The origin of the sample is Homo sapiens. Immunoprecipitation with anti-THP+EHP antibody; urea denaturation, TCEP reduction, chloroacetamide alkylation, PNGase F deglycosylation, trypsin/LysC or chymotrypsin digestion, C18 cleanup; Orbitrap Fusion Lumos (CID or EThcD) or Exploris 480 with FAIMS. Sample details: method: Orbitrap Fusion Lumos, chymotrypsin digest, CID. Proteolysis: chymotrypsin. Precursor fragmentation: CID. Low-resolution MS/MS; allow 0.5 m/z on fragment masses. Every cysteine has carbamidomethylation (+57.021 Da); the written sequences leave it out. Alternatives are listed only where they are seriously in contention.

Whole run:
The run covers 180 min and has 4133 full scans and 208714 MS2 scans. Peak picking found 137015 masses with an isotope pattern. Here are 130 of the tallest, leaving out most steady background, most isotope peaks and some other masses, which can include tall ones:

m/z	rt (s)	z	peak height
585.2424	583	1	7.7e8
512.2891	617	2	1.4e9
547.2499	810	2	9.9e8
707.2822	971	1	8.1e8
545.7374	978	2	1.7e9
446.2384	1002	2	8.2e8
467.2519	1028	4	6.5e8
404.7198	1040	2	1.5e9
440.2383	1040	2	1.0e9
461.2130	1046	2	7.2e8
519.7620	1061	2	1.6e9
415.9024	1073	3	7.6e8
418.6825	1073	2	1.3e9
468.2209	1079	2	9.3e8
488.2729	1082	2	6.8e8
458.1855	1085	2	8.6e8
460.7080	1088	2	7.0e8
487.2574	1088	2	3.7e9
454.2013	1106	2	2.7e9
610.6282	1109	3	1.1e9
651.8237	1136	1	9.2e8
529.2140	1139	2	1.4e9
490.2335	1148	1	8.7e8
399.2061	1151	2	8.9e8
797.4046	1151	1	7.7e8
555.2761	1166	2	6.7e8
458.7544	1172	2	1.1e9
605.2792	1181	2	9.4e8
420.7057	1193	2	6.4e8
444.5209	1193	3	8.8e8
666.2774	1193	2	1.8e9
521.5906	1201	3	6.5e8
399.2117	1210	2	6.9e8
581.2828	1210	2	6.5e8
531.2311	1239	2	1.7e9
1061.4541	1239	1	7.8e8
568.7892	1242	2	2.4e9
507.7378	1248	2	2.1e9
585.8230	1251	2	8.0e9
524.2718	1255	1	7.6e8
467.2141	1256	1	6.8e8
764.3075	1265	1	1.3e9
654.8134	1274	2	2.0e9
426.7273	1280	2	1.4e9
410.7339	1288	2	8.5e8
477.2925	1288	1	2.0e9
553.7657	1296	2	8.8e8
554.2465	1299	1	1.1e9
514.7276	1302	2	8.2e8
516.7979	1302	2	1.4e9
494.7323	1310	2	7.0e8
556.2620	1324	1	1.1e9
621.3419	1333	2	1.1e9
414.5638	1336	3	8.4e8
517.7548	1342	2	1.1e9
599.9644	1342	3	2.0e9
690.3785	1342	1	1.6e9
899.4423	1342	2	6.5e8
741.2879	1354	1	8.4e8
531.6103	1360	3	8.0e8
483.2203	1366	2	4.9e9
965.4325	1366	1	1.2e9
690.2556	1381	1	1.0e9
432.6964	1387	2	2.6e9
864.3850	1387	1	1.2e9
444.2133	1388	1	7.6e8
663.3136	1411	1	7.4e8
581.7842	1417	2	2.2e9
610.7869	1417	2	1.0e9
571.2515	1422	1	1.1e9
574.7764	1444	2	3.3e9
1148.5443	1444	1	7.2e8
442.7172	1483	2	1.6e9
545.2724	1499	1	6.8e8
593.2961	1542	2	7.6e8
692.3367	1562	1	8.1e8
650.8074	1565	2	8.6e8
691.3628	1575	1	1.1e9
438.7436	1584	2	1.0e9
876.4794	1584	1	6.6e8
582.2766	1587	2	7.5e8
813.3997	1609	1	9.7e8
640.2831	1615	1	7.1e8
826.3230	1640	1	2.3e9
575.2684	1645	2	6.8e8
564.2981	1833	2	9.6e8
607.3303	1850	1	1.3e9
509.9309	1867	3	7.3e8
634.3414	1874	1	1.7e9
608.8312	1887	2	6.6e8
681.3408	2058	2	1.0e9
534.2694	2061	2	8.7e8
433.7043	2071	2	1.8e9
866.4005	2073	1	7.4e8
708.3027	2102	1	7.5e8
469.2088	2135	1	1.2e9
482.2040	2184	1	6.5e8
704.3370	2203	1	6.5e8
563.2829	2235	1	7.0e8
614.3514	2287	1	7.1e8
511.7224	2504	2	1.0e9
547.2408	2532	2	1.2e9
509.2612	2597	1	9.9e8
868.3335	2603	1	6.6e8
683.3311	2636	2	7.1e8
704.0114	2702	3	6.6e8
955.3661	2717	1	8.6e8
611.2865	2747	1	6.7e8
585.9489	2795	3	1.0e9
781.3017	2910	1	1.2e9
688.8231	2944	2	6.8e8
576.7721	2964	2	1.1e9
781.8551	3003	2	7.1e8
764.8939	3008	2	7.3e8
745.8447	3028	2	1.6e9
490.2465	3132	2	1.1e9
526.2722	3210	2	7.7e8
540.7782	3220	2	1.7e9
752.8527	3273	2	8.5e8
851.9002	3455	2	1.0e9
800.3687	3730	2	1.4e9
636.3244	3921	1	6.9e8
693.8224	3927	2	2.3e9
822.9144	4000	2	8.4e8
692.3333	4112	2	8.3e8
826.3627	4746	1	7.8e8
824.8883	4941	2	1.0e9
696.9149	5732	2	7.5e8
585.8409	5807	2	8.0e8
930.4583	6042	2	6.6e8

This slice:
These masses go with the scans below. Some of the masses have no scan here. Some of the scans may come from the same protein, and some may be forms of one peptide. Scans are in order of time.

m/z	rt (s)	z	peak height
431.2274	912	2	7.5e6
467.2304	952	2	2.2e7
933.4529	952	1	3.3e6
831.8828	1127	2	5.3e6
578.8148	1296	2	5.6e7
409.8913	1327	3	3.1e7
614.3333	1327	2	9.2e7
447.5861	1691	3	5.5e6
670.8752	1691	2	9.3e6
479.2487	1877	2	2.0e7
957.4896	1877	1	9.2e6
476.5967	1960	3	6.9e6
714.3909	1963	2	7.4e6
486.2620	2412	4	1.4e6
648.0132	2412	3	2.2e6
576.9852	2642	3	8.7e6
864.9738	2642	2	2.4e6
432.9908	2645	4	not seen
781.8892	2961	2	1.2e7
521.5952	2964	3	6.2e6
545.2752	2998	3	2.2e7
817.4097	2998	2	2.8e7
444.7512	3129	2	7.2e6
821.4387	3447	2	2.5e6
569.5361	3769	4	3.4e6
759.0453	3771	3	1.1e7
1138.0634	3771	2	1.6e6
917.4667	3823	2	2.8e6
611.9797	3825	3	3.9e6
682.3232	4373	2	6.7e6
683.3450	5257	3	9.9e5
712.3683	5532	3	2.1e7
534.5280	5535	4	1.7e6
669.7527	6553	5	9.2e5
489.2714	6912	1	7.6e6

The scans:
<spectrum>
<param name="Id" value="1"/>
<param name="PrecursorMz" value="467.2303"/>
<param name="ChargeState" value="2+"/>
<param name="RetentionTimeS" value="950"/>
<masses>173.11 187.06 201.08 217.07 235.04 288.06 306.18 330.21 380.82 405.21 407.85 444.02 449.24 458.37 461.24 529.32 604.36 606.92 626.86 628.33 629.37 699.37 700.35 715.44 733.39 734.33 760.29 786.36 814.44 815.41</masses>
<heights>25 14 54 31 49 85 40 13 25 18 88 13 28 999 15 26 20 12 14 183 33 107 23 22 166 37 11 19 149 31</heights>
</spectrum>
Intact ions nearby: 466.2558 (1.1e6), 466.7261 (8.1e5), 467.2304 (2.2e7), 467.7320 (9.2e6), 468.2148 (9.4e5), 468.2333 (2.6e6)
Explained peaks: 235.04: y2 +DT, 306.18: y3 +A, 604.36: y6 +KAV, 733.39: y7 +E, 201.08: b2 +AE, 529.32: b5 +EKA, 628.33: b6 +V, 699.37: b7 +A, 814.44: b8 +D, 407.85: b8²⁺, 217.07: y2-H2O, 288.06: y3-H2O, 715.44: y7-H2O, 173.11: a2, 458.37: prec-H2O²⁺, 629.37: b6 13C, 700.35: b7 13C, 734.33: y7 13C, 815.41: b8 13C
Call: AEEKAVADT, probability 99%
From: Polymeric immunoglobulin receptor (PIGR, P01833)

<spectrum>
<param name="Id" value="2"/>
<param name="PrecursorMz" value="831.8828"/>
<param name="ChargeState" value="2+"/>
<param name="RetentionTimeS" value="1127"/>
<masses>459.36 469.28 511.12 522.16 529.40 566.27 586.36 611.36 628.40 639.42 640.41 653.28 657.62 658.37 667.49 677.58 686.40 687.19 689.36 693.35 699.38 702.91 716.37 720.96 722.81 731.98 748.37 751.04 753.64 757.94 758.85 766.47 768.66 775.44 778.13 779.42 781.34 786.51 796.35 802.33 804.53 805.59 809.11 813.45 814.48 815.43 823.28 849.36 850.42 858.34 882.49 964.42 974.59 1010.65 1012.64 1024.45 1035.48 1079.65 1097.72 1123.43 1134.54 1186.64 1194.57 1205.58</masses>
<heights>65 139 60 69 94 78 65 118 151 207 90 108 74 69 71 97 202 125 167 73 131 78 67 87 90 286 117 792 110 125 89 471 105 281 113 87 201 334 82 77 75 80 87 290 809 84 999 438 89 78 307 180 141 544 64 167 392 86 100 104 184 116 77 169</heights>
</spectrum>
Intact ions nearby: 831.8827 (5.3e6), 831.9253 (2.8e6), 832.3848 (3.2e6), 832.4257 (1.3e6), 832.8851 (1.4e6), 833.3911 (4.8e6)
Against scan 1, this peptide measures about 729.30 Da heavier. Shared peaks include that scan's b5, b6, b7 and b8. Moved by the same mass: that scan's y2 to 964.42 (y9 here), y3 to 1035.48 (y10 here).
Explained peaks: 748.37: y7, 849.36: y8 +T, 964.42: y9 +D, 1035.48: y10 +A, 1134.54: y11 +V, 1205.58: y12 +A, 667.49: y13²⁺ +K, 731.98: y14²⁺ +E, 529.40: b5, 628.40: b6 +V, 699.38: b7 +A, 814.48: b8 +D, 1186.64: b11 +TRD, 693.35: b13²⁺ +QA, 751.04: b14²⁺ +D, 459.36: y5-H2O, 611.36: b6-NH3, 796.35: b8-H2O or y15²⁺, 823.28: prec-H2O²⁺, 815.43: b8 13C, 850.42: y8 13C
Call: AEEKAVADTRDQADGS, probability 99%
From: Polymeric immunoglobulin receptor (PIGR, P01833)

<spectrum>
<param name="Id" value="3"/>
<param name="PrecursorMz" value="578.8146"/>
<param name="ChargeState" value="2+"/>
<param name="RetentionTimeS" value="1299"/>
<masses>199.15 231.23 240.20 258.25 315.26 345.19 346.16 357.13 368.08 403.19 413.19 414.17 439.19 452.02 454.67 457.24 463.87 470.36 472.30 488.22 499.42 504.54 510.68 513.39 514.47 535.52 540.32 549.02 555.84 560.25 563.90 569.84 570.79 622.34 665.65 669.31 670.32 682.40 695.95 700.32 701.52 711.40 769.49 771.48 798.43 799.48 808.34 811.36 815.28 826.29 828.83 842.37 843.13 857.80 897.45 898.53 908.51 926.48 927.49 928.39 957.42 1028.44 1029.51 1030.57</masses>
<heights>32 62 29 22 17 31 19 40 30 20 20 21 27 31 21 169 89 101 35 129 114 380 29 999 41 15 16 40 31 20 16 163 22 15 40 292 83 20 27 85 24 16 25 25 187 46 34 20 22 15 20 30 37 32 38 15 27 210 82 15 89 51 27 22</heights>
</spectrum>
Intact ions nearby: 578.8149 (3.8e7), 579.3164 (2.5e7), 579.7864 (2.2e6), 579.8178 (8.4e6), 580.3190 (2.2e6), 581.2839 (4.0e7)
Explained peaks: 231.23: y2 +VL, 488.22: y4 +EK, 700.32: y6 +PD, 771.48: y7 +A, 842.37: y8 +A, 957.42: y9 +D, 1028.44: y10 +A, 457.24: b5, 669.31: b7 +PD, 798.43: b8 +E, 926.48: b9 +K, 463.87: b9²⁺, 513.39: b10²⁺ +V, 368.08: b4-H2O, 439.19: b5-H2O, 908.51: b9-H2O, 504.54: b10-H2O²⁺, 470.36: y4-H2O or y9-H2O²⁺, 569.84: prec-H2O²⁺, 670.32: b7 13C, 799.48: b8 13C, 927.49: b9 13C, 1029.51: y10 13C
Call: KADAAPDEKVL, probability 99%
From: Polymeric immunoglobulin receptor (PIGR, P01833)

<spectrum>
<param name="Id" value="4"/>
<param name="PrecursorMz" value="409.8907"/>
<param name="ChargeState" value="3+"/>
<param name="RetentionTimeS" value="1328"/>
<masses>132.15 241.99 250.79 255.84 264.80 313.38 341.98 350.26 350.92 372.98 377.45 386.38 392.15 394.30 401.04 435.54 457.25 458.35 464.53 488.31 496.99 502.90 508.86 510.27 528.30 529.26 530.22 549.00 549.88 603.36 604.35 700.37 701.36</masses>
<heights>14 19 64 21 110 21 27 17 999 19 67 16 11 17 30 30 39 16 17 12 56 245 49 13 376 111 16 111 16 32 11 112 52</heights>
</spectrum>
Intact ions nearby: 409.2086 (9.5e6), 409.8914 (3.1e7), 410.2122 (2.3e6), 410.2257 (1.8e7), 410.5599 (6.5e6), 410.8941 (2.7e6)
Relative to scan 3, this peptide measures about 71.04 Da heavier. Recurring here: scan 3's y6. Moved by the same mass, divided by the ion's charge: that scan's b5 to 528.30 (b6 here), b10²⁺ to 549.00 (b11²⁺ here).
Explained peaks: 603.36: y5, 700.37: y6 +P, 350.92: y6²⁺, 457.25: b5, 528.30: b6 +A, 264.80: b6²⁺, 313.38: b7²⁺ +P, 435.54: b9²⁺ +DE, 549.00: b11²⁺ +KV, 377.45: y7-H2O²⁺, 255.84: b6-H2O²⁺, 458.35: b5 13C, 529.26: b6 13C, 604.35: y5 13C, 701.36: y6 13C
Call: AKADAAPDEKVL, probability 99%
From: Polymeric immunoglobulin receptor (PIGR, P01833)

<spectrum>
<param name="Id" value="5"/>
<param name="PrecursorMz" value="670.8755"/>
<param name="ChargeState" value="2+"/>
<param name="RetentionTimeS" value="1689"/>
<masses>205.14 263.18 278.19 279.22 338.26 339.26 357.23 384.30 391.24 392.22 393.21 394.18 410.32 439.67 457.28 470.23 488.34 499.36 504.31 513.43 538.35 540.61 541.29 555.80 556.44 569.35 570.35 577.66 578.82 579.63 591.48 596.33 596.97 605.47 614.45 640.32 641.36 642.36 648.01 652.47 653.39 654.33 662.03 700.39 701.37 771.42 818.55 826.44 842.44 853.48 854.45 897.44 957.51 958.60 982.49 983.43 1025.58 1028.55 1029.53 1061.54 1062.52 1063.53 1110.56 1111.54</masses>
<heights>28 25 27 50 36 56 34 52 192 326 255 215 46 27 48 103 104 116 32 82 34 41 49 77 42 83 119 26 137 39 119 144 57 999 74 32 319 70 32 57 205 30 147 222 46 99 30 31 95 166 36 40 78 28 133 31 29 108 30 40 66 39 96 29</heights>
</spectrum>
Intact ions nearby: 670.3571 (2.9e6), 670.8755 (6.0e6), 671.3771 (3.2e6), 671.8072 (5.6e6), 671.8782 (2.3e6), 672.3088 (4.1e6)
Compared with scan 4, this peptide measures about 113.09 Da heavier. Shared peaks include that scan's y6. Shifted by that mass: scan 4's b5 to 570.35 (b6 here), b6 to 641.36 (b7 here).
Explained peaks: 488.34: y4, 700.39: y6 +PD, 771.42: y7 +A, 842.44: y8 +A, 957.51: y9 +D, 1028.55: y10 +A, 578.82: y11²⁺ +K, 614.45: y12²⁺ +A, 384.30: b4, 499.36: b5 +D, 570.35: b6 +A, 641.36: b7 +A, 853.48: b9 +PD, 982.49: b10 +E, 1110.56: b11 +K, 470.23: y4-H2O or y9-H2O²⁺, 605.47: b12²⁺ or y12-H2O²⁺, 662.03: prec-H2O²⁺, 642.36: b7 13C, 701.37: y6 13C, 854.45: b9 13C, 958.60: y9 13C, 983.43: b10 13C, 1029.53: y10 13C, 1111.54: b11 13C
Call: LAKADAAPDEKVL, probability 99%
From: Polymeric immunoglobulin receptor (PIGR, P01833)

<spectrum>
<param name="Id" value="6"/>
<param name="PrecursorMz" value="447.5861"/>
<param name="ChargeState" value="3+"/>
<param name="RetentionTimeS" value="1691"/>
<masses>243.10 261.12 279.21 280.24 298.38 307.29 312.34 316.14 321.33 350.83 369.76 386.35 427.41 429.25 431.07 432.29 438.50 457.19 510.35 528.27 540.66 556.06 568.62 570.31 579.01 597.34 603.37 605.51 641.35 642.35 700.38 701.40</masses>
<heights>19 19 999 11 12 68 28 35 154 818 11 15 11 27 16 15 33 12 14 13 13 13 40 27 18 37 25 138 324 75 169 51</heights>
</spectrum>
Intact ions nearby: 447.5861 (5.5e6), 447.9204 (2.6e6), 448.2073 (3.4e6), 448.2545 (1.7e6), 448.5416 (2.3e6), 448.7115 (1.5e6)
Same neutral mass as scan 5, in a different charge state and at about the same time. The peaks in common include scan 5's b6, b7 and y6.
Explained peaks: 603.37: y5, 700.38: y6 +P, 350.83: y6²⁺, 570.31: b6, 641.35: b7 +A, 321.33: b7²⁺, 312.34: b7-H2O²⁺, 605.51: b12²⁺ or y12-H2O²⁺, 642.35: b7 13C, 701.40: y6 13C
Call: LAKADAAPDEKVL, probability 99%
From: Polymeric immunoglobulin receptor (PIGR, P01833)

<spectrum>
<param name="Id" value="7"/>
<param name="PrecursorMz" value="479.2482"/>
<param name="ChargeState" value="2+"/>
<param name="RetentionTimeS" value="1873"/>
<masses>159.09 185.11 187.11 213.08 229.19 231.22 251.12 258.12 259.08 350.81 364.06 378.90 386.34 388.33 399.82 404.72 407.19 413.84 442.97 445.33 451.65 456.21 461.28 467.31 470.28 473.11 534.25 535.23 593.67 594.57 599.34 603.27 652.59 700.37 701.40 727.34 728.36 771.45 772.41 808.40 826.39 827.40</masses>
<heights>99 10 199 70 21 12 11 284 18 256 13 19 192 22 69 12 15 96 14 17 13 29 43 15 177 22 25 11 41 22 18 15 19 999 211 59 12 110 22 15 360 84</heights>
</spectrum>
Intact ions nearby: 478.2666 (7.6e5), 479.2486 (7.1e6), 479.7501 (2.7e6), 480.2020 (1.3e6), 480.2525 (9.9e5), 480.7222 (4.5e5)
Against scan 3, the neutral mass is about 199.13 Da lighter. Recurring here: that scan's y2, y6 and y7. Shifted by that mass, divided by the ion's charge: scan 3's b5 to 258.12 (b3 here), b9 to 727.34 (b7 here), b10²⁺ to 413.84 (b8²⁺ here).
Explained peaks: 231.22: y2 +VL, 700.37: y6, 350.81: y6²⁺, 771.45: y7 +A, 386.34: y7²⁺, 187.11: b2 +DA, 258.12: b3 +A, 727.34: b7, 826.39: b8 +V, 413.84: b8²⁺, 213.08: y2-H2O, 159.09: a2, 701.40: y6 13C, 728.36: b7 13C, 772.41: y7 13C, 827.40: b8 13C
Call: DAAPDEKVL, probability 99%
From: Polymeric immunoglobulin receptor (PIGR, P01833)

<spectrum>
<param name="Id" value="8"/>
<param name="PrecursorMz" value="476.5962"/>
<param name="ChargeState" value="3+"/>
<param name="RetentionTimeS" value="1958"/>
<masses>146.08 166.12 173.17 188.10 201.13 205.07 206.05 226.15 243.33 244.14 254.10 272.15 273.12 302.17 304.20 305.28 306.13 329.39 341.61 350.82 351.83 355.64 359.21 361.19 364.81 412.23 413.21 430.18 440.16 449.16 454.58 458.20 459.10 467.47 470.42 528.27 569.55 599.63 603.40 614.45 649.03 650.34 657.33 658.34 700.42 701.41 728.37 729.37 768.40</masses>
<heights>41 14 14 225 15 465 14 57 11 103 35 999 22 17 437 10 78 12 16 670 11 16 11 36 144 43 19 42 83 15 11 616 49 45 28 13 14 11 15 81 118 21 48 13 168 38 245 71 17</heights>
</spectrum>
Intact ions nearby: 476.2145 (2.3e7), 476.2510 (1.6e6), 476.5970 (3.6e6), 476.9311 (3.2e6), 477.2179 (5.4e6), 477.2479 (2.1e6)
Compared with scan 6, this peptide measures about 87.03 Da heavier. Shared peaks include that scan's y6 and y6²⁺. Moved by the same mass, divided by the ion's charge: that scan's b6 to 657.33 (b7 here), b7 to 728.37 (b8 here), b7²⁺ to 364.81 (b8²⁺ here).
Explained peaks: 700.42: y6, 350.82: y6²⁺, 614.45: y12²⁺, 272.15: b3 +SLA, 657.33: b7, 728.37: b8 +A, 364.81: b8²⁺, 649.03: b13²⁺, 254.10: b3-H2O, 244.14: a3, 658.34: b7 13C, 701.41: y6 13C, 729.37: b8 13C
Call: SLAKADAAPDEKVL, probability 99%
From: Polymeric immunoglobulin receptor (PIGR, P01833)

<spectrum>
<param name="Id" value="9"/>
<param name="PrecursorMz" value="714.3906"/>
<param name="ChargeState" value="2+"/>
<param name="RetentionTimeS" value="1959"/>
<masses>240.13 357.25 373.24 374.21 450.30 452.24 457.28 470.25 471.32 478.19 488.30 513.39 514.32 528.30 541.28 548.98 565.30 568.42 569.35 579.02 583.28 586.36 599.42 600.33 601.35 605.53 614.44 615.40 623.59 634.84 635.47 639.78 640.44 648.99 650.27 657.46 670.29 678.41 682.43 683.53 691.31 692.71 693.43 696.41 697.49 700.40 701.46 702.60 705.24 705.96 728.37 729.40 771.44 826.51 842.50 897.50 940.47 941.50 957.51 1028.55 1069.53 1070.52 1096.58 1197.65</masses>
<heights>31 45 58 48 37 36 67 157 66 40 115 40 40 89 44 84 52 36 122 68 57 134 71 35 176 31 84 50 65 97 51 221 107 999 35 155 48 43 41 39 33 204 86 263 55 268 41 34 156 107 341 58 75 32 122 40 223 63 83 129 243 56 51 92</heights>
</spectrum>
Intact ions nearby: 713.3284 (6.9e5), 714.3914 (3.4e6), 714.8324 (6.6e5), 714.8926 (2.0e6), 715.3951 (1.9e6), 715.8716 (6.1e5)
Same neutral mass as scan 8, in a different charge state and at about the same time. Recurring here: scan 8's b7, b8, b13²⁺, y6 and y12²⁺.
Explained peaks: 488.30: y4, 700.40: y6 +PD, 771.44: y7 +A, 842.50: y8 +A, 957.51: y9 +D, 1028.55: y10 +A, 579.02: y11²⁺ +K, 614.44: y12²⁺ +A, 586.36: b6, 657.46: b7 +A, 728.37: b8 +A, 940.47: b10 +PD, 1069.53: b11 +E, 1197.65: b12 +K, 648.99: b13²⁺ +V, 682.43: y6-H2O, 568.42: b6-H2O, 569.35: b6-NH3, 470.25: y4-H2O or y9-H2O²⁺, 705.24: prec-H2O²⁺, 701.46: y6 13C, 729.40: b8 13C, 941.50: b10 13C, 1070.52: b11 13C
Call: SLAKADAAPDEKVL, probability 99%
From: Polymeric immunoglobulin receptor (PIGR, P01833)

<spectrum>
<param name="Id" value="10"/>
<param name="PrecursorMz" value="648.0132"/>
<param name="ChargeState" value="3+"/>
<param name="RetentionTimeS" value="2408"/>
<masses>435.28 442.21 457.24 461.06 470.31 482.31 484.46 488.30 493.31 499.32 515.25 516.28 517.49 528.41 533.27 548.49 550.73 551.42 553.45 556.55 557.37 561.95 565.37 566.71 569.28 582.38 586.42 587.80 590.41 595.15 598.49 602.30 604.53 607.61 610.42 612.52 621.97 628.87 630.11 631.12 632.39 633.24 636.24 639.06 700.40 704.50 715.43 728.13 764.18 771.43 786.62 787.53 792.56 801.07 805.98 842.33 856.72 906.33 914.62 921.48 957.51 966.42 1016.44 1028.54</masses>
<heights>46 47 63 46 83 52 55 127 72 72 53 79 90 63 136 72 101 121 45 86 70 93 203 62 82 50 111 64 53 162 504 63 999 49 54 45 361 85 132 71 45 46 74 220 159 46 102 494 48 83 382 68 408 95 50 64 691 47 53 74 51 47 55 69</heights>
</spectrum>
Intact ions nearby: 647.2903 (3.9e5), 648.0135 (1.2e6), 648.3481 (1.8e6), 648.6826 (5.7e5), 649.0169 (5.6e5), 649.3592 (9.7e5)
Relative to scan 8, the neutral mass is about 514.25 Da heavier. Recurring here: scan 8's y6. Moved by the same mass, divided by the ion's charge: that scan's b3 to 786.62 (b8 here), b8²⁺ to 621.97 (b13²⁺ here).
Explained peaks: 488.30: y4, 700.40: y6 +PD, 771.43: y7 +A, 957.51: y9 +DA, 1028.54: y10 +A, 515.25: b5, 602.30: b6 +S, 715.43: b7 +L, 786.62: b8 +A, 914.62: b9 +K, 493.31: b10²⁺ +A, 550.73: b11²⁺ +D, 621.97: b13²⁺ +AA, 728.13: b15²⁺ +PD, 792.56: b16²⁺ +E, 856.72: b17²⁺ +K, 604.53: b18³⁺ +V, 470.31: y4-H2O or y9-H2O²⁺, 586.42: b12²⁺ or y5-NH3, 787.53: b8 13C
Call: GSRDVSLAKADAAPDEKVL, probability 99%
From: Polymeric immunoglobulin receptor (PIGR, P01833)

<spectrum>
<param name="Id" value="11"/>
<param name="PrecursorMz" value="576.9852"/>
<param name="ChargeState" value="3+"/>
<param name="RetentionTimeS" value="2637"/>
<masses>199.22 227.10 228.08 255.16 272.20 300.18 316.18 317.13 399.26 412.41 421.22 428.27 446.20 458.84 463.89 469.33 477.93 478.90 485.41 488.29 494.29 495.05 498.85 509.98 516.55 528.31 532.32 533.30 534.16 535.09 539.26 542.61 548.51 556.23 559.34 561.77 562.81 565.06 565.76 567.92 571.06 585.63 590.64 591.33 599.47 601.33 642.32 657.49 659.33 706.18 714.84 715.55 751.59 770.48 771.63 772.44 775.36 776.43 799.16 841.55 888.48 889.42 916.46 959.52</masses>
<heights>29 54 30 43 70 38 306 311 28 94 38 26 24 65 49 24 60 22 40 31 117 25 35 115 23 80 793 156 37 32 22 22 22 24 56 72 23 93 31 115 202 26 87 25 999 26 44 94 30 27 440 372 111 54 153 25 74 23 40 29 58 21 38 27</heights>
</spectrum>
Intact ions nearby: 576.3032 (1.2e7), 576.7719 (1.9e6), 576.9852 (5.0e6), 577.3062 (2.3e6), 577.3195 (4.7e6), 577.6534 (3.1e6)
Explained peaks: 532.32: y4, 775.36: y6 +QD, 888.48: y7 +I, 959.52: y8 +A, 601.33: y10²⁺ +NK, 399.26: b3 +REI, 528.31: b4 +E, 642.32: b5 +N, 770.48: b6 +K, 841.55: b7 +A, 421.22: b7²⁺, 477.93: b8²⁺ +I, 599.47: b10²⁺ +QD, 412.41: b7-H2O²⁺, 571.06: prec-H2O³⁺, 533.30: y4 13C, 776.43: y6 13C, 889.42: y7 13C
Call: REIENKAIQDPRLF, probability 99%
From: Polymeric immunoglobulin receptor (PIGR, P01833)

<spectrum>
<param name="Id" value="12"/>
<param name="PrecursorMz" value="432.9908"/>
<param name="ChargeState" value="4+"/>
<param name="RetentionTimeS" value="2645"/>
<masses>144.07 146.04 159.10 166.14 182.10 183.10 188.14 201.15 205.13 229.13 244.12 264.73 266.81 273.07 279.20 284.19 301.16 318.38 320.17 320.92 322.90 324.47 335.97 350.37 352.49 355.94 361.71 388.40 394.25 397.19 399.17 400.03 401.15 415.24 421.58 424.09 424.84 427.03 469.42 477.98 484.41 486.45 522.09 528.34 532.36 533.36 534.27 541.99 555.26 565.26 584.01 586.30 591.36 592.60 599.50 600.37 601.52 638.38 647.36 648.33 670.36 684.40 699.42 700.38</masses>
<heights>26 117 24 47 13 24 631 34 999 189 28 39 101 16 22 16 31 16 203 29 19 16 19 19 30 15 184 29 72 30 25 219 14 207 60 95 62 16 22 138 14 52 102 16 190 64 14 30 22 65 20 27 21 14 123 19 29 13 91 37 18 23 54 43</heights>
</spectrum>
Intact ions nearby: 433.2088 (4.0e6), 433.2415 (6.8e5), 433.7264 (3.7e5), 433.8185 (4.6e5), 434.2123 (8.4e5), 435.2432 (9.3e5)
The same neutral mass as scan 11, at another charge and at about the same time. The peaks in common include that scan's b3, b8²⁺, b10²⁺, y4 and y10²⁺.
Explained peaks: 166.14: y1 +F, 279.20: y2 +L, 532.36: y4 +PR, 266.81: y4²⁺, 647.36: y5 +D, 601.52: y10²⁺, 399.17: b3 +REI, 477.98: b8²⁺, 541.99: b9²⁺ +Q, 361.71: b9³⁺, 599.50: b10²⁺ +D, 400.03: b10³⁺, 522.09: b13³⁺ +PRL, 533.36: y4 13C, 648.33: y5 13C
Call: REIENKAIQDPRLF, probability 99%
From: Polymeric immunoglobulin receptor (PIGR, P01833)

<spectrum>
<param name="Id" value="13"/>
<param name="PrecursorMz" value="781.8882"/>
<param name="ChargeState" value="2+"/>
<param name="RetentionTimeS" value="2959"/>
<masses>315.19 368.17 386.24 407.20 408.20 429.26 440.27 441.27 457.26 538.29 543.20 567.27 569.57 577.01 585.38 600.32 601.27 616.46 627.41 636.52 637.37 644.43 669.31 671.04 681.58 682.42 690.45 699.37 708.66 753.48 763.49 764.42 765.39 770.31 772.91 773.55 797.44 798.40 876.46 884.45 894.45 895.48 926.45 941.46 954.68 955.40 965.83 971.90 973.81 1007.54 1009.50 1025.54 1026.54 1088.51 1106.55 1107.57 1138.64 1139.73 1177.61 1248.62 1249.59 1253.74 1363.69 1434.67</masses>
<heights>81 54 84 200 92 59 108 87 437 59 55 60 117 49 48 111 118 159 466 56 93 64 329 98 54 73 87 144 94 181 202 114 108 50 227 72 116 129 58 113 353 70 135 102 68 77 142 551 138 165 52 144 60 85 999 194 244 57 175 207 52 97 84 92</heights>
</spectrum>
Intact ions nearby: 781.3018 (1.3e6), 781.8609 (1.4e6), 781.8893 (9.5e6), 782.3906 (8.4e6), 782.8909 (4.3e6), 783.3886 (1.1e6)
Relative to scan 3, this peptide measures about 406.15 Da heavier. Recurring here: that scan's b5, b7, b8 and b9. Shifted by that mass: that scan's y2 to 637.37 (y6 here), y4 to 894.45 (y8 here), y6 to 1106.55 (y10 here), y7 to 1177.61 (y11 here), y8 to 1248.62 (y12 here).
Explained peaks: 538.29: y5, 637.37: y6 +V, 765.39: y7 +K, 894.45: y8 +E, 1009.50: y9 +D, 1106.55: y10 +P, 1177.61: y11 +A, 1248.62: y12 +A, 1363.69: y13 +D, 682.42: y13²⁺, 1434.67: y14 +A, 315.19: b3 +KAD, 386.24: b4 +A, 457.26: b5 +A, 669.31: b7 +PD, 798.40: b8 +E, 926.45: b9 +K, 1025.54: b10 +V, 1138.64: b11 +L, 1253.74: b12 +D, 627.41: b12²⁺, 671.04: b13²⁺ +S, 699.37: b14²⁺ +G, 407.20: y4-H2O, 876.46: y8-H2O, 1088.51: y10-H2O, 368.17: b4-H2O, 440.27: b5-NH3, 1007.54: b10-H2O, 429.26: a5, 770.31: a8, 772.91: prec-H2O²⁺, 895.48: y8 13C, 1026.54: b10 13C, 1107.57: y10 13C, 1139.73: b11 13C, 1249.59: y12 13C
Call: KADAAPDEKVLDSGF, probability 99%
From: Polymeric immunoglobulin receptor (PIGR, P01833)

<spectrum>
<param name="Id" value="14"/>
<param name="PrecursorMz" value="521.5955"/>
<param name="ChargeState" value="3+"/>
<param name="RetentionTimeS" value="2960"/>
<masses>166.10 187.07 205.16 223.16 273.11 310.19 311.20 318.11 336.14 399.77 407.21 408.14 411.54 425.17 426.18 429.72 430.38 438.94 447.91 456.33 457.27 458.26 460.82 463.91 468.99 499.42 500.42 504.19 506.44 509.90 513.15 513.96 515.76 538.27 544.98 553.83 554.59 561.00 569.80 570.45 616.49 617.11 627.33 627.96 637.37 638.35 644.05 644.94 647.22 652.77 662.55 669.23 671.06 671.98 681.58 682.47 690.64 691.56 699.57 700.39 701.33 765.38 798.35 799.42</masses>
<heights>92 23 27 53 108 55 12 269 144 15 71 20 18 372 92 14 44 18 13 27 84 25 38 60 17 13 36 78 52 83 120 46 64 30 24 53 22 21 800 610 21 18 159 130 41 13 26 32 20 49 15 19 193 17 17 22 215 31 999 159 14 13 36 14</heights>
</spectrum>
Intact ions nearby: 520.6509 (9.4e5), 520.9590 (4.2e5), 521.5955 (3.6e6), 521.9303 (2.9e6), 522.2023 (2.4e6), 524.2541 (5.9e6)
Same neutral mass as scan 13, in a different charge state and at about the same time. Shared peaks include scan 13's b5, b8, b12²⁺, b13²⁺, b14²⁺, y5, y6 and y13²⁺.
Explained peaks: 166.10: y1 +F, 223.16: y2 +G, 310.19: y3 +S, 425.17: y4 +D, 538.27: y5 +L, 637.37: y6 +V, 553.83: y10²⁺, 682.47: y13²⁺ +DAA, 457.27: b5, 798.35: b8 +PDE, 463.91: b9²⁺ +K, 513.15: b10²⁺ +V, 569.80: b11²⁺ +L, 627.33: b12²⁺ +D, 671.06: b13²⁺ +S, 699.57: b14²⁺ +G, 205.16: y2-H2O, 407.21: y4-H2O, 690.64: b14-H2O²⁺, 408.14: y4-H2O 13C, 426.18: y4 13C, 458.26: b5 13C, 638.35: y6 13C, 799.42: b8 13C
Call: KADAAPDEKVLDSGF, probability 99%
From: Polymeric immunoglobulin receptor (PIGR, P01833)

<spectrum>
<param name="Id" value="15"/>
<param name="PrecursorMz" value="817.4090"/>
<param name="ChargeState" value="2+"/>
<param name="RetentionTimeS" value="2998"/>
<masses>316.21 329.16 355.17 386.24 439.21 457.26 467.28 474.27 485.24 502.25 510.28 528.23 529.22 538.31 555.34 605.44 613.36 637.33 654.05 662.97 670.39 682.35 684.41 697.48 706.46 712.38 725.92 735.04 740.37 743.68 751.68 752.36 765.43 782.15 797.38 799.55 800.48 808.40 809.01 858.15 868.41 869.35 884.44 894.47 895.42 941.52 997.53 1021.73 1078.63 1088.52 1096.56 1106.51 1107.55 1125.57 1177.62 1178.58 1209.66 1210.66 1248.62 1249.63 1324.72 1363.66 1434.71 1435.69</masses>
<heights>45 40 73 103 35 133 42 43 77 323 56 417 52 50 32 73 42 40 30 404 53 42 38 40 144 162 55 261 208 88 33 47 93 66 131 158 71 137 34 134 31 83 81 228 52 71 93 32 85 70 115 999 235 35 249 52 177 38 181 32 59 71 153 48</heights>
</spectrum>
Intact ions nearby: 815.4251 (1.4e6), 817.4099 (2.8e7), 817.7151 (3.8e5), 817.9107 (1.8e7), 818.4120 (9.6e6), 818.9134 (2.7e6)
Against scan 14, the neutral mass is about 71.04 Da heavier. The peaks in common include scan 14's y5, y6 and y13²⁺. Moved by the same mass, divided by the ion's charge: that scan's b5 to 528.23 (b6 here), b8 to 869.35 (b9 here), b12²⁺ to 662.97 (b13²⁺ here), b13²⁺ to 706.46 (b14²⁺ here), b14²⁺ to 735.04 (b15²⁺ here).
Explained peaks: 538.31: y5, 637.33: y6 +V, 765.43: y7 +K, 894.47: y8 +E, 1106.51: y10 +PD, 1177.62: y11 +A, 1248.62: y12 +A, 1363.66: y13 +D, 682.35: y13²⁺, 1434.71: y14 +A, 782.15: y15²⁺ +K, 386.24: b4, 457.26: b5 +A, 528.23: b6 +A, 740.37: b8 +PD, 869.35: b9 +E, 997.53: b10 +K, 1096.56: b11 +V, 1209.66: b12 +L, 1324.72: b13 +D, 662.97: b13²⁺, 706.46: b14²⁺ +S, 735.04: b15²⁺ +G, 1088.52: y10-H2O, 439.21: b5-H2O, 510.28: b6-H2O, 1078.63: b11-H2O, 712.38: a8, 808.40: prec-H2O²⁺, 529.22: b6 13C, 895.42: y8 13C, 1107.55: y10 13C, 1178.58: y11 13C, 1210.66: b12 13C, 1249.63: y12 13C, 1435.69: y14 13C
Call: AKADAAPDEKVLDSGF, probability 99%
From: Polymeric immunoglobulin receptor (PIGR, P01833)

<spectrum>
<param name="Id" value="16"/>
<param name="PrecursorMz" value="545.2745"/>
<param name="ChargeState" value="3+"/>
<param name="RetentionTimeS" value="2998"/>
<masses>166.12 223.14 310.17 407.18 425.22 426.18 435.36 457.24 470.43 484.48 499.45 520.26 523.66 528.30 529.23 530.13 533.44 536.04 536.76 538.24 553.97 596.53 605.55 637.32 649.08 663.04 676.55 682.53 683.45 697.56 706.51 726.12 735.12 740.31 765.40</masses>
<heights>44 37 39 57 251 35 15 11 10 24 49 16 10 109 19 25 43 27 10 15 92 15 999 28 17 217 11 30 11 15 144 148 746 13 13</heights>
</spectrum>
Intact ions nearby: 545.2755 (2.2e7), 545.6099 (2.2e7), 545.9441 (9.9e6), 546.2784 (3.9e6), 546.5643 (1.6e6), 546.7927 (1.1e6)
The same neutral mass as scan 15, at another charge and at about the same time. The peaks in common include scan 15's b6, b13²⁺, b14²⁺, b15²⁺, y6 and y13²⁺.
Explained peaks: 166.12: y1 +F, 223.14: y2 +G, 310.17: y3 +S, 425.22: y4 +D, 637.32: y6 +VL, 553.97: y10²⁺, 682.53: y13²⁺ +DAA, 528.30: b6, 499.45: b10²⁺, 605.55: b12²⁺ +VL, 663.04: b13²⁺ +D, 706.51: b14²⁺ +S, 735.12: b15²⁺ +G, 407.18: y4-H2O, 726.12: b15-H2O²⁺, 426.18: y4 13C, 529.23: b6 13C
Call: AKADAAPDEKVLDSGF, probability 99%
From: Polymeric immunoglobulin receptor (PIGR, P01833)

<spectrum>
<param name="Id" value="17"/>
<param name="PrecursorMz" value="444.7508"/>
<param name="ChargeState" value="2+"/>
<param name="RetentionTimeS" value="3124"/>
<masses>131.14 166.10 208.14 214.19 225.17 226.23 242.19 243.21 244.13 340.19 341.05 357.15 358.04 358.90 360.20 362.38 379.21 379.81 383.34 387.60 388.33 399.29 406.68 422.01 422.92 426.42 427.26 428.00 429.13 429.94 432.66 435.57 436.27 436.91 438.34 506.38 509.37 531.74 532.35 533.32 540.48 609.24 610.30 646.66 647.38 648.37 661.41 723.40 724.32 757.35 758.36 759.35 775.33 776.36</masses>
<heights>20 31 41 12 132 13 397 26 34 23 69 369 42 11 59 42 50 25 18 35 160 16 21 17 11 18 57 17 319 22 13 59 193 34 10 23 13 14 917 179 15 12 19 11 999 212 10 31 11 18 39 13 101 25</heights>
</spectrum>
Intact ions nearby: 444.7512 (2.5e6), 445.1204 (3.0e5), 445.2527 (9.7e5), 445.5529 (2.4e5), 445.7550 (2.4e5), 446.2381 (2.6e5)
Relative to scan 12, the neutral mass is about 840.45 Da lighter. The peaks in common include scan 12's y1, y4 and y5.
Explained peaks: 166.10: y1 +F, 532.35: y4 +PRL, 647.38: y5 +D, 775.33: y6 +Q, 388.33: y6²⁺, 242.19: b2 +IQ, 357.15: b3 +D, 723.40: b6 +PRL, 758.36: y6-NH3, 225.17: b2-NH3, 340.19: b3-NH3, 358.04: b3 13C, 533.32: y4 13C, 648.37: y5 13C, 724.32: b6 13C, 759.35: y6-NH3 13C, 776.36: y6 13C
Call: IQDPRLF, probability 99%
From: Polymeric immunoglobulin receptor (PIGR, P01833)

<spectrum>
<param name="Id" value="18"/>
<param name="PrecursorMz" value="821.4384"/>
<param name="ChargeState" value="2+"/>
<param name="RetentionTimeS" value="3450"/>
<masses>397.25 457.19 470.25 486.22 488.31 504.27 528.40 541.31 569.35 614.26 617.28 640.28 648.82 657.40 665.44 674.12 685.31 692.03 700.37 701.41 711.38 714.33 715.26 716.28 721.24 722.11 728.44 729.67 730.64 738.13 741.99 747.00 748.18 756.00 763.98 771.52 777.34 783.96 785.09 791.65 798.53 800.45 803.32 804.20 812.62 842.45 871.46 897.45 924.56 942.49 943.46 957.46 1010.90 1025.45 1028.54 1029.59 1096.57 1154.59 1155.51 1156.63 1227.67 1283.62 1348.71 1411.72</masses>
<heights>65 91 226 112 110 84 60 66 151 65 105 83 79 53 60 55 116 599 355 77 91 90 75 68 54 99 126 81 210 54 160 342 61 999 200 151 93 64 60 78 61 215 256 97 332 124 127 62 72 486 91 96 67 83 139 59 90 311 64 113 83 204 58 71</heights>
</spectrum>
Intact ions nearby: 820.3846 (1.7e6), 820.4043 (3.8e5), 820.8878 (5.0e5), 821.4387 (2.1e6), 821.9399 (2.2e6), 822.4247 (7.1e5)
Relative to scan 8, this peptide measures about 214.10 Da heavier. The peaks in common include scan 8's y6. Shifted by that mass, divided by the ion's charge: scan 8's b3 to 486.22 (b5 here), b7 to 871.46 (b9 here), b8 to 942.49 (b10 here), b13²⁺ to 756.00 (b15²⁺ here).
Explained peaks: 488.31: y4, 700.37: y6 +PD, 771.52: y7 +A, 842.45: y8 +A, 957.46: y9 +D, 1028.54: y10 +A, 1156.63: y11 +K, 1227.67: y12 +A, 714.33: y14²⁺ +SL, 763.98: y15²⁺ +V, 486.22: b5, 685.31: b7 +KA, 800.45: b8 +D, 871.46: b9 +A, 942.49: b10 +A, 1154.59: b12 +PD, 1283.62: b13 +E, 1411.72: b14 +K, 756.00: b15²⁺ +V, 397.25: b4-H2O, 924.56: b10-H2O, 747.00: b15-H2O²⁺, 657.40: a7, 470.25: y4-H2O or y9-H2O²⁺, 812.62: prec-H2O²⁺, 701.41: y6 13C, 943.46: b10 13C, 1029.59: y10 13C, 1155.51: b12 13C
Call: DVSLAKADAAPDEKVL, probability 99%
From: Polymeric immunoglobulin receptor (PIGR, P01833)

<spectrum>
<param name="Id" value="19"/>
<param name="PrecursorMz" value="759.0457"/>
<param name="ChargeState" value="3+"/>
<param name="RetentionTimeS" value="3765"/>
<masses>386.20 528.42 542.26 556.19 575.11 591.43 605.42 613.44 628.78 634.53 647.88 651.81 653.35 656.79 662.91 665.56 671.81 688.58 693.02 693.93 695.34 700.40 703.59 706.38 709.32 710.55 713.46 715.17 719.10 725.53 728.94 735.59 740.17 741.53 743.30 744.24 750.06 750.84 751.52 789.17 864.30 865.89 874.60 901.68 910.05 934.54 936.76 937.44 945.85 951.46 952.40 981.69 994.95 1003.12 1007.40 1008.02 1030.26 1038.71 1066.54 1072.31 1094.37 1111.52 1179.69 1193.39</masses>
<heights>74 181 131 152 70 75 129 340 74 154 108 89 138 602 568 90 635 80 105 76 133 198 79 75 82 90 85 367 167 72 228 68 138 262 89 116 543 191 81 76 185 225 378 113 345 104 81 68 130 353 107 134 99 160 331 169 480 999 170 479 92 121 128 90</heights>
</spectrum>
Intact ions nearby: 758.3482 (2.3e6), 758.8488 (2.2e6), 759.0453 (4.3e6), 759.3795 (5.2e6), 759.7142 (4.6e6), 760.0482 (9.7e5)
Against scan 15, the neutral mass is about 641.31 Da heavier. Recurring here: that scan's b4, b6, b13²⁺ and b14²⁺. Moved by the same mass, divided by the ion's charge: that scan's y5 to 1179.69 (y10 here), y13²⁺ to 1003.12 (y18²⁺ here).
Explained peaks: 864.30: y7, 951.46: y8 +S, 1066.54: y9 +D, 1179.69: y10 +L, 874.60: y15²⁺, 910.05: y16²⁺ +A, 945.85: y17²⁺ +A, 1003.12: y18²⁺ +D, 1038.71: y19²⁺ +A, 693.02: y19³⁺, 386.20: b4, 528.42: b6 +AA, 605.42: b12²⁺, 662.91: b13²⁺ +D, 706.38: b14²⁺ +S, 591.43: b17³⁺ +GFR, 634.53: b18³⁺ +E, 1007.40: b19²⁺ +I, 1072.31: b20²⁺ +E, 715.17: b20³⁺, 934.54: y8-NH3, 952.40: y8 13C
Call: AKADAAPDEKVLDSGFREIEN, probability 99%
From: Polymeric immunoglobulin receptor (PIGR, P01833)

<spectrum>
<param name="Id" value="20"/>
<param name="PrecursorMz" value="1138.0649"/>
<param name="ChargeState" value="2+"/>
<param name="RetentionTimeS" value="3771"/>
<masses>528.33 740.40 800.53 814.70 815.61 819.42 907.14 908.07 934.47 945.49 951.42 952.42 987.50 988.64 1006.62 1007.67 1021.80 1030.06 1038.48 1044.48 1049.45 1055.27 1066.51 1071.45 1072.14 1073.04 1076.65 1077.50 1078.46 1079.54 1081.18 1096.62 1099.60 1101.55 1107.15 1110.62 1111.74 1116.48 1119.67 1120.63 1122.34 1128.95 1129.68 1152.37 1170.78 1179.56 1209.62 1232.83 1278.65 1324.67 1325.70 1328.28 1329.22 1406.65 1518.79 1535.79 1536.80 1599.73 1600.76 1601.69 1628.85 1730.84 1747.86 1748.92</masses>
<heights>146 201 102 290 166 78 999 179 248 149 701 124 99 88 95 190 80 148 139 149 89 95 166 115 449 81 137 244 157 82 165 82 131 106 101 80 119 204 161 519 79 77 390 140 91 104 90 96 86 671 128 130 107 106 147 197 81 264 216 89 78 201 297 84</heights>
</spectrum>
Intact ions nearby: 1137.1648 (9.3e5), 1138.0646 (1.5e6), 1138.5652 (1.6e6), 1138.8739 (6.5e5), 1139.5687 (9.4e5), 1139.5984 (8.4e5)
Same neutral mass as scan 19, in a different charge state and at about the same time. The peaks in common include that scan's b6, b19²⁺, b20²⁺, y8, y9, y10, y17²⁺ and y19²⁺.
Explained peaks: 951.42: y8, 1066.51: y9 +D, 1179.56: y10 +L, 1278.65: y11 +V, 1406.65: y12 +K, 1535.79: y13 +E, 1747.86: y15 +PD, 945.49: y17²⁺ +AA, 1038.48: y19²⁺ +AD, 528.33: b6, 740.40: b8 +PD, 1096.62: b11 +EKV, 1209.62: b12 +L, 1324.67: b13 +D, 1007.67: b19²⁺, 1072.14: b20²⁺ +E, 934.47: y8-NH3, 1049.45: y9-NH3, 1518.79: y13-NH3, 1730.84: y15-NH3, 1128.95: prec-H2O²⁺, 952.42: y8 13C, 1325.70: b13 13C, 1536.80: y13 13C, 1748.92: y15 13C
Call: AKADAAPDEKVLDSGFREIEN, probability 99%
From: Polymeric immunoglobulin receptor (PIGR, P01833)

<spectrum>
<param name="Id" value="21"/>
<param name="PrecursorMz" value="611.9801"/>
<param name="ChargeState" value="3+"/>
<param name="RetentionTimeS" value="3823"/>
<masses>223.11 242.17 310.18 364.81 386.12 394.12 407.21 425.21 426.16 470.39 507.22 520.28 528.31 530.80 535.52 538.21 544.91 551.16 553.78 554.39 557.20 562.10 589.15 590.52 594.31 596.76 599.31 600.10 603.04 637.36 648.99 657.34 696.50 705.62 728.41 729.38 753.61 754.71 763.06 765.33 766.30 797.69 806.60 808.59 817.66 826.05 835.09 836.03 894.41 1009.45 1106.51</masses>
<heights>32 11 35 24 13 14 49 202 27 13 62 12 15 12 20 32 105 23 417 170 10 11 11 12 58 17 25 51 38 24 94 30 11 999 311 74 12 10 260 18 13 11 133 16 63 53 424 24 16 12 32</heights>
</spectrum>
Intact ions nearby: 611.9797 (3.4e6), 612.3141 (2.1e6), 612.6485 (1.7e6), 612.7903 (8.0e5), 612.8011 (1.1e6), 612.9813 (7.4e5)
Relative to scan 15, the neutral mass is about 200.12 Da heavier. Recurring here: that scan's y5, y6 and y10. Shifted by that mass, divided by the ion's charge: that scan's b5 to 657.34 (b7 here), b6 to 728.41 (b8 here), b13²⁺ to 763.06 (b15²⁺ here), b14²⁺ to 806.60 (b16²⁺ here), b15²⁺ to 835.09 (b17²⁺ here).
Explained peaks: 223.11: y2 +GF, 310.18: y3 +S, 425.21: y4 +D, 538.21: y5 +L, 637.36: y6 +V, 1009.45: y9 +DEK, 1106.51: y10 +P, 553.78: y10²⁺, 817.66: y16²⁺, 657.34: b7, 728.41: b8 +A, 364.81: b8²⁺, 535.52: b11²⁺ +PDE, 599.31: b12²⁺ +K, 648.99: b13²⁺ +V, 705.62: b14²⁺ +L, 763.06: b15²⁺ +D, 806.60: b16²⁺ +S, 835.09: b17²⁺ +G, 407.21: y4-H2O, 544.91: y10-H2O²⁺, 826.05: b17-H2O²⁺, 426.16: y4 13C, 729.38: b8 13C
Call: SLAKADAAPDEKVLDSGF, probability 99%
From: Polymeric immunoglobulin receptor (PIGR, P01833)

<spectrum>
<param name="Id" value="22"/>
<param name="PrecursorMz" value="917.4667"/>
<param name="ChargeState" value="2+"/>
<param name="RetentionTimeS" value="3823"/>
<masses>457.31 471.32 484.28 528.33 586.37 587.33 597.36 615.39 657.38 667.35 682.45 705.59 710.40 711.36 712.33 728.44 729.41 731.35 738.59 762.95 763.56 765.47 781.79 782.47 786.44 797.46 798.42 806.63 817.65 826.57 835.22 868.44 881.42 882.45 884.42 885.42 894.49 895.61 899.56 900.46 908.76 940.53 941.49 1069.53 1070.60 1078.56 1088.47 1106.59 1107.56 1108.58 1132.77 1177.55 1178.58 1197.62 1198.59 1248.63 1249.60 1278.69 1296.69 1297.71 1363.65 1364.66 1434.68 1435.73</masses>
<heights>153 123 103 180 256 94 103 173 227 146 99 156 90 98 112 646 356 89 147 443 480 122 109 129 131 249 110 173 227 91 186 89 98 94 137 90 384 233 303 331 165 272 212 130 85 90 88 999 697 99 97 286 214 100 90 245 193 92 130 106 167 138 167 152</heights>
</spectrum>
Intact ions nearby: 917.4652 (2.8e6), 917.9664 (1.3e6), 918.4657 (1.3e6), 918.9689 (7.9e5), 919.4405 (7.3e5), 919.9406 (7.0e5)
The same neutral mass as scan 21, in a different charge state and at about the same time. The peaks in common include scan 21's b7, b8, b15²⁺, y10 and y16²⁺.
Explained peaks: 765.47: y7, 894.49: y8 +E, 1106.59: y10 +PD, 1177.55: y11 +A, 1248.63: y12 +A, 1363.65: y13 +D, 682.45: y13²⁺, 1434.68: y14 +A, 817.65: y16²⁺ +AK, 471.32: b5, 586.37: b6 +D, 657.38: b7 +A, 728.44: b8 +A, 940.53: b10 +PD, 1069.53: b11 +E, 1197.62: b12 +K, 1296.69: b13 +V, 762.95: b15²⁺ +LD, 710.40: b8-H2O, 711.36: b8-NH3, 1278.69: b13-H2O, 908.76: prec-H2O²⁺, 587.33: b6 13C, 729.41: b8 13C, 895.61: y8 13C, 1070.60: b11 13C, 1107.56: y10 13C, 1178.58: y11 13C, 1198.59: b12 13C, 1249.60: y12 13C, 1297.71: b13 13C, 1364.66: y13 13C, 1435.73: y14 13C
Call: SLAKADAAPDEKVLDSGF, probability 99%
From: Polymeric immunoglobulin receptor (PIGR, P01833)

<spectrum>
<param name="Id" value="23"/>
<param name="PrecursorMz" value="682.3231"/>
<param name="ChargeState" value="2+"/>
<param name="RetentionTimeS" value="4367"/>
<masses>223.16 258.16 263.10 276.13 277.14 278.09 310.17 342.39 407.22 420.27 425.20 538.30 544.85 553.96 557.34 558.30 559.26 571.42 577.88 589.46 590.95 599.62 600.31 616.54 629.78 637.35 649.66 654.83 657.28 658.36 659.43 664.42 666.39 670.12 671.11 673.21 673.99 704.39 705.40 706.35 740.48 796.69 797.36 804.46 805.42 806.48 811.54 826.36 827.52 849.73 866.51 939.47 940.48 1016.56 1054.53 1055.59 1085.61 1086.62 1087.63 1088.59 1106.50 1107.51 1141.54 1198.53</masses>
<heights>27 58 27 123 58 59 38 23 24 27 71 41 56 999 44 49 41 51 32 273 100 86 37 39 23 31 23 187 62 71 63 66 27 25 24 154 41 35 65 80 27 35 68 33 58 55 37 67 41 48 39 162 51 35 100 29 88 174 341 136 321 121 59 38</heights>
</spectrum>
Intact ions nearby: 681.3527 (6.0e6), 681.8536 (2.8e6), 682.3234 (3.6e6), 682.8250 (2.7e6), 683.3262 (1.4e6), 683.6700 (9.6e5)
Relative to scan 13, this peptide measures about 199.13 Da lighter. Recurring here: scan 13's y5, y6 and y10. Shifted by that mass: scan 13's b5 to 258.16 (b3 here), b10 to 826.36 (b8 here), b11 to 939.47 (b9 here), b12 to 1054.53 (b10 here).
Explained peaks: 223.16: y2 +GF, 310.17: y3 +S, 425.20: y4 +D, 538.30: y5 +L, 637.35: y6 +V, 1106.50: y10, 553.96: y10²⁺, 589.46: y11²⁺ +A, 258.16: b3 +DAA, 826.36: b8, 939.47: b9 +L, 1054.53: b10 +D, 1141.54: b11 +S, 1198.53: b12 +G, 407.22: y4-H2O, 590.95: b12-H2O²⁺, 673.21: prec-H2O²⁺, 827.52: b8 13C, 940.48: b9 13C, 1055.59: b10 13C, 1107.51: y10 13C
Call: DAAPDEKVLDSGF, probability 99%
From: Polymeric immunoglobulin receptor (PIGR, P01833)

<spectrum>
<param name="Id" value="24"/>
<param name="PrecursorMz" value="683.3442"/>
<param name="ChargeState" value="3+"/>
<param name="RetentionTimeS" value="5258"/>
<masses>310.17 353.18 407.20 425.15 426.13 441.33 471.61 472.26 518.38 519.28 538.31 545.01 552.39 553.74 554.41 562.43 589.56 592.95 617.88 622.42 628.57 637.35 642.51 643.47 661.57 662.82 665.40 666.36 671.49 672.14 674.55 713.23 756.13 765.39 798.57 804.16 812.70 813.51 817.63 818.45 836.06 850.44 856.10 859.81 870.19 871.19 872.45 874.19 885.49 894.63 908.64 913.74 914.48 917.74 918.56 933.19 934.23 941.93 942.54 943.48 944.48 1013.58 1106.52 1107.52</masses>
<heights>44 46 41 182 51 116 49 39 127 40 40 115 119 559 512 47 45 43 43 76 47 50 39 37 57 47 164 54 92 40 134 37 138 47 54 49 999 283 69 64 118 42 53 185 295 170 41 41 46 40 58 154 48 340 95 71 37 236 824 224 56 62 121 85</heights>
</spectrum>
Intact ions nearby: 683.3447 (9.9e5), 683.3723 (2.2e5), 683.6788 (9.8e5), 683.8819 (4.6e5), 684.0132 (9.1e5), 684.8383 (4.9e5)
Against scan 22, the neutral mass is about 214.09 Da heavier. The peaks in common include scan 22's y7, y8, y10 and y16²⁺. Shifted by that mass, divided by the ion's charge: that scan's b15²⁺ to 870.19 (b17²⁺ here).
Explained peaks: 310.17: y3 +SGF, 425.15: y4 +D, 538.31: y5 +L, 637.35: y6 +V, 765.39: y7 +K, 894.63: y8 +E, 1106.52: y10 +PD, 553.74: y10²⁺, 589.56: y11²⁺ +A, 817.63: y16²⁺, 874.19: y17²⁺ +L, 917.74: y18²⁺ +S, 642.51: b13²⁺, 756.13: b15²⁺ +KV, 812.70: b16²⁺ +L, 870.19: b17²⁺ +D, 913.74: b18²⁺ +S, 941.93: b19²⁺ +G, 407.20: y4-H2O, 426.13: y4 13C, 1107.52: y10 13C
Call: DVSLAKADAAPDEKVLDSGF, probability 99%
From: Polymeric immunoglobulin receptor (PIGR, P01833)

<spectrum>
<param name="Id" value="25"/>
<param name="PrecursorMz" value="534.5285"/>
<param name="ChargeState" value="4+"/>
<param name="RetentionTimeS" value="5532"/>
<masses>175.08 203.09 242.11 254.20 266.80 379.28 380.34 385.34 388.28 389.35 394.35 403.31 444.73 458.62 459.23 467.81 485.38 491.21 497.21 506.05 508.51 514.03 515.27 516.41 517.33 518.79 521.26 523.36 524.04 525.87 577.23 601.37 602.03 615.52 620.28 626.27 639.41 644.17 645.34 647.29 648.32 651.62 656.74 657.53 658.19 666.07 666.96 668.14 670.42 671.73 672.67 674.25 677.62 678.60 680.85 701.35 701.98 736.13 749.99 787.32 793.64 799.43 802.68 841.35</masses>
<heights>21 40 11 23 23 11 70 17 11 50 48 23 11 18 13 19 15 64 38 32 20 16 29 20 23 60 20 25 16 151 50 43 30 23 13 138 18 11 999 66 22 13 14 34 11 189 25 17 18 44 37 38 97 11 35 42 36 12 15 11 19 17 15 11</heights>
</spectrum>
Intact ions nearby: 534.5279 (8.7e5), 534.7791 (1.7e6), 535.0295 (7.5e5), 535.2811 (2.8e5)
Compared with scan 12, the neutral mass is about 406.15 Da heavier. Shared peaks include that scan's y5 and y10²⁺. Shifted by that mass, divided by the ion's charge: scan 12's b8²⁺ to 680.85 (b12²⁺ here).
Explained peaks: 647.29: y5, 601.37: y10²⁺, 666.07: y11²⁺ +E, 626.27: y15³⁺, 645.34: y16³⁺ +G, 203.09: b2 +DS, 680.85: b12²⁺, 515.27: y4-NH3, 175.08: a2, 648.32: y5 13C
Call: DSGFREIENKAIQDPRLF, probability 99%
From: Polymeric immunoglobulin receptor (PIGR, P01833)

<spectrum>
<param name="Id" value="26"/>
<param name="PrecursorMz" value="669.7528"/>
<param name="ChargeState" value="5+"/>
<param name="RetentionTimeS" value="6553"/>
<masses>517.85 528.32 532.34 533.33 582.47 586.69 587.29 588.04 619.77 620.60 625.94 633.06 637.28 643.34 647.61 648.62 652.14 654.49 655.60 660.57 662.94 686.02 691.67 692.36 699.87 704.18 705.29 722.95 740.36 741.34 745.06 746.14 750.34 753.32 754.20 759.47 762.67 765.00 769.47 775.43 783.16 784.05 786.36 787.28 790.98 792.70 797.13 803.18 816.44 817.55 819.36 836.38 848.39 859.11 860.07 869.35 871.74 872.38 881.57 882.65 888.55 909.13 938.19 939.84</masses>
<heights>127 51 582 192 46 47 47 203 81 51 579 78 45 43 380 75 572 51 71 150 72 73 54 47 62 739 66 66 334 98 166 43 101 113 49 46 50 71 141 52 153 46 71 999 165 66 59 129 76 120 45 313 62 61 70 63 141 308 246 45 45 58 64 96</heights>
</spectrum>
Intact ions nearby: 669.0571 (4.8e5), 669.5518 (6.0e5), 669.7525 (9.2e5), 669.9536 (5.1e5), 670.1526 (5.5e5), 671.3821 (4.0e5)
Explained peaks: 532.34: y4, 647.61: y5 +D, 775.43: y6 +Q, 888.55: y7 +I, 750.34: y19³⁺, 939.84: y24³⁺, 528.32: b6, 740.36: b8 +PD, 869.35: b9 +E, 753.32: b21³⁺, 533.33: y4 13C, 648.62: y5 13C, 741.34: b8 13C
Call: AKADAAPDEKVLDSGFREIENKAIQDPRLF selected as M+1, probability 90%
From: Polymeric immunoglobulin receptor (PIGR, P01833)

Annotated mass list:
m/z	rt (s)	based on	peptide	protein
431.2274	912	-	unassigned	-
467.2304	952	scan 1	AEEKAVADT	PIGR
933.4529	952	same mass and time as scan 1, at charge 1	AEEKAVADT	PIGR
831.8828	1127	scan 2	AEEKAVADTRDQADGS	PIGR
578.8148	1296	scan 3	KADAAPDEKVL	PIGR
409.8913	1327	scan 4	AKADAAPDEKVL	PIGR
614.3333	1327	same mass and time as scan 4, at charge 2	AKADAAPDEKVL	PIGR
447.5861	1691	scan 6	LAKADAAPDEKVL	PIGR
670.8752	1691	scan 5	LAKADAAPDEKVL	PIGR
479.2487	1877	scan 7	DAAPDEKVL	PIGR
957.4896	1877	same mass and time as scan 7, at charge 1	DAAPDEKVL	PIGR
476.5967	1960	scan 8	SLAKADAAPDEKVL	PIGR
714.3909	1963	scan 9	SLAKADAAPDEKVL	PIGR
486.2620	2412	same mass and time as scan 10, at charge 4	GSRDVSLAKADAAPDEKVL	PIGR
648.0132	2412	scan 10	GSRDVSLAKADAAPDEKVL	PIGR
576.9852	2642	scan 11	REIENKAIQDPRLF	PIGR
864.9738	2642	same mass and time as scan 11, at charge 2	REIENKAIQDPRLF	PIGR
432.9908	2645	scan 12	REIENKAIQDPRLF	PIGR
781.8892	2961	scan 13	KADAAPDEKVLDSGF	PIGR
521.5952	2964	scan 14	KADAAPDEKVLDSGF	PIGR
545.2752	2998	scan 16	AKADAAPDEKVLDSGF	PIGR
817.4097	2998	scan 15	AKADAAPDEKVLDSGF	PIGR
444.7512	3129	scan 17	IQDPRLF	PIGR
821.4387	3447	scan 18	DVSLAKADAAPDEKVL	PIGR
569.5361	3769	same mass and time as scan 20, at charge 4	AKADAAPDEKVLDSGFREIEN	PIGR
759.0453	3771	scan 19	AKADAAPDEKVLDSGFREIEN	PIGR
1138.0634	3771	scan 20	AKADAAPDEKVLDSGFREIEN	PIGR
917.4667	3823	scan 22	SLAKADAAPDEKVLDSGF	PIGR
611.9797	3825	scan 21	SLAKADAAPDEKVLDSGF	PIGR
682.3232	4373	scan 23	DAAPDEKVLDSGF	PIGR
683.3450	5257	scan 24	DVSLAKADAAPDEKVLDSGF	PIGR
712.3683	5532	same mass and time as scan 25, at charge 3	DSGFREIENKAIQDPRLF	PIGR
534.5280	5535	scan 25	DSGFREIENKAIQDPRLF	PIGR
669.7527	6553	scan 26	AKADAAPDEKVLDSGFREIENKAIQDPRLF selected as M+1	PIGR
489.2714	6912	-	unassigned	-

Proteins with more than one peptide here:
- Scans 1, 2, 3, 4, 5, 6, 7, 8, 9, 10, 11, 12, 13, 14, 15, 16, 17, 18, 19, 20, 21, 22, 23, 24, 25 and 26: 19 peptides of Polymeric immunoglobulin receptor (PIGR, P01833). These scans cover residues 569-621 of its 764 residues.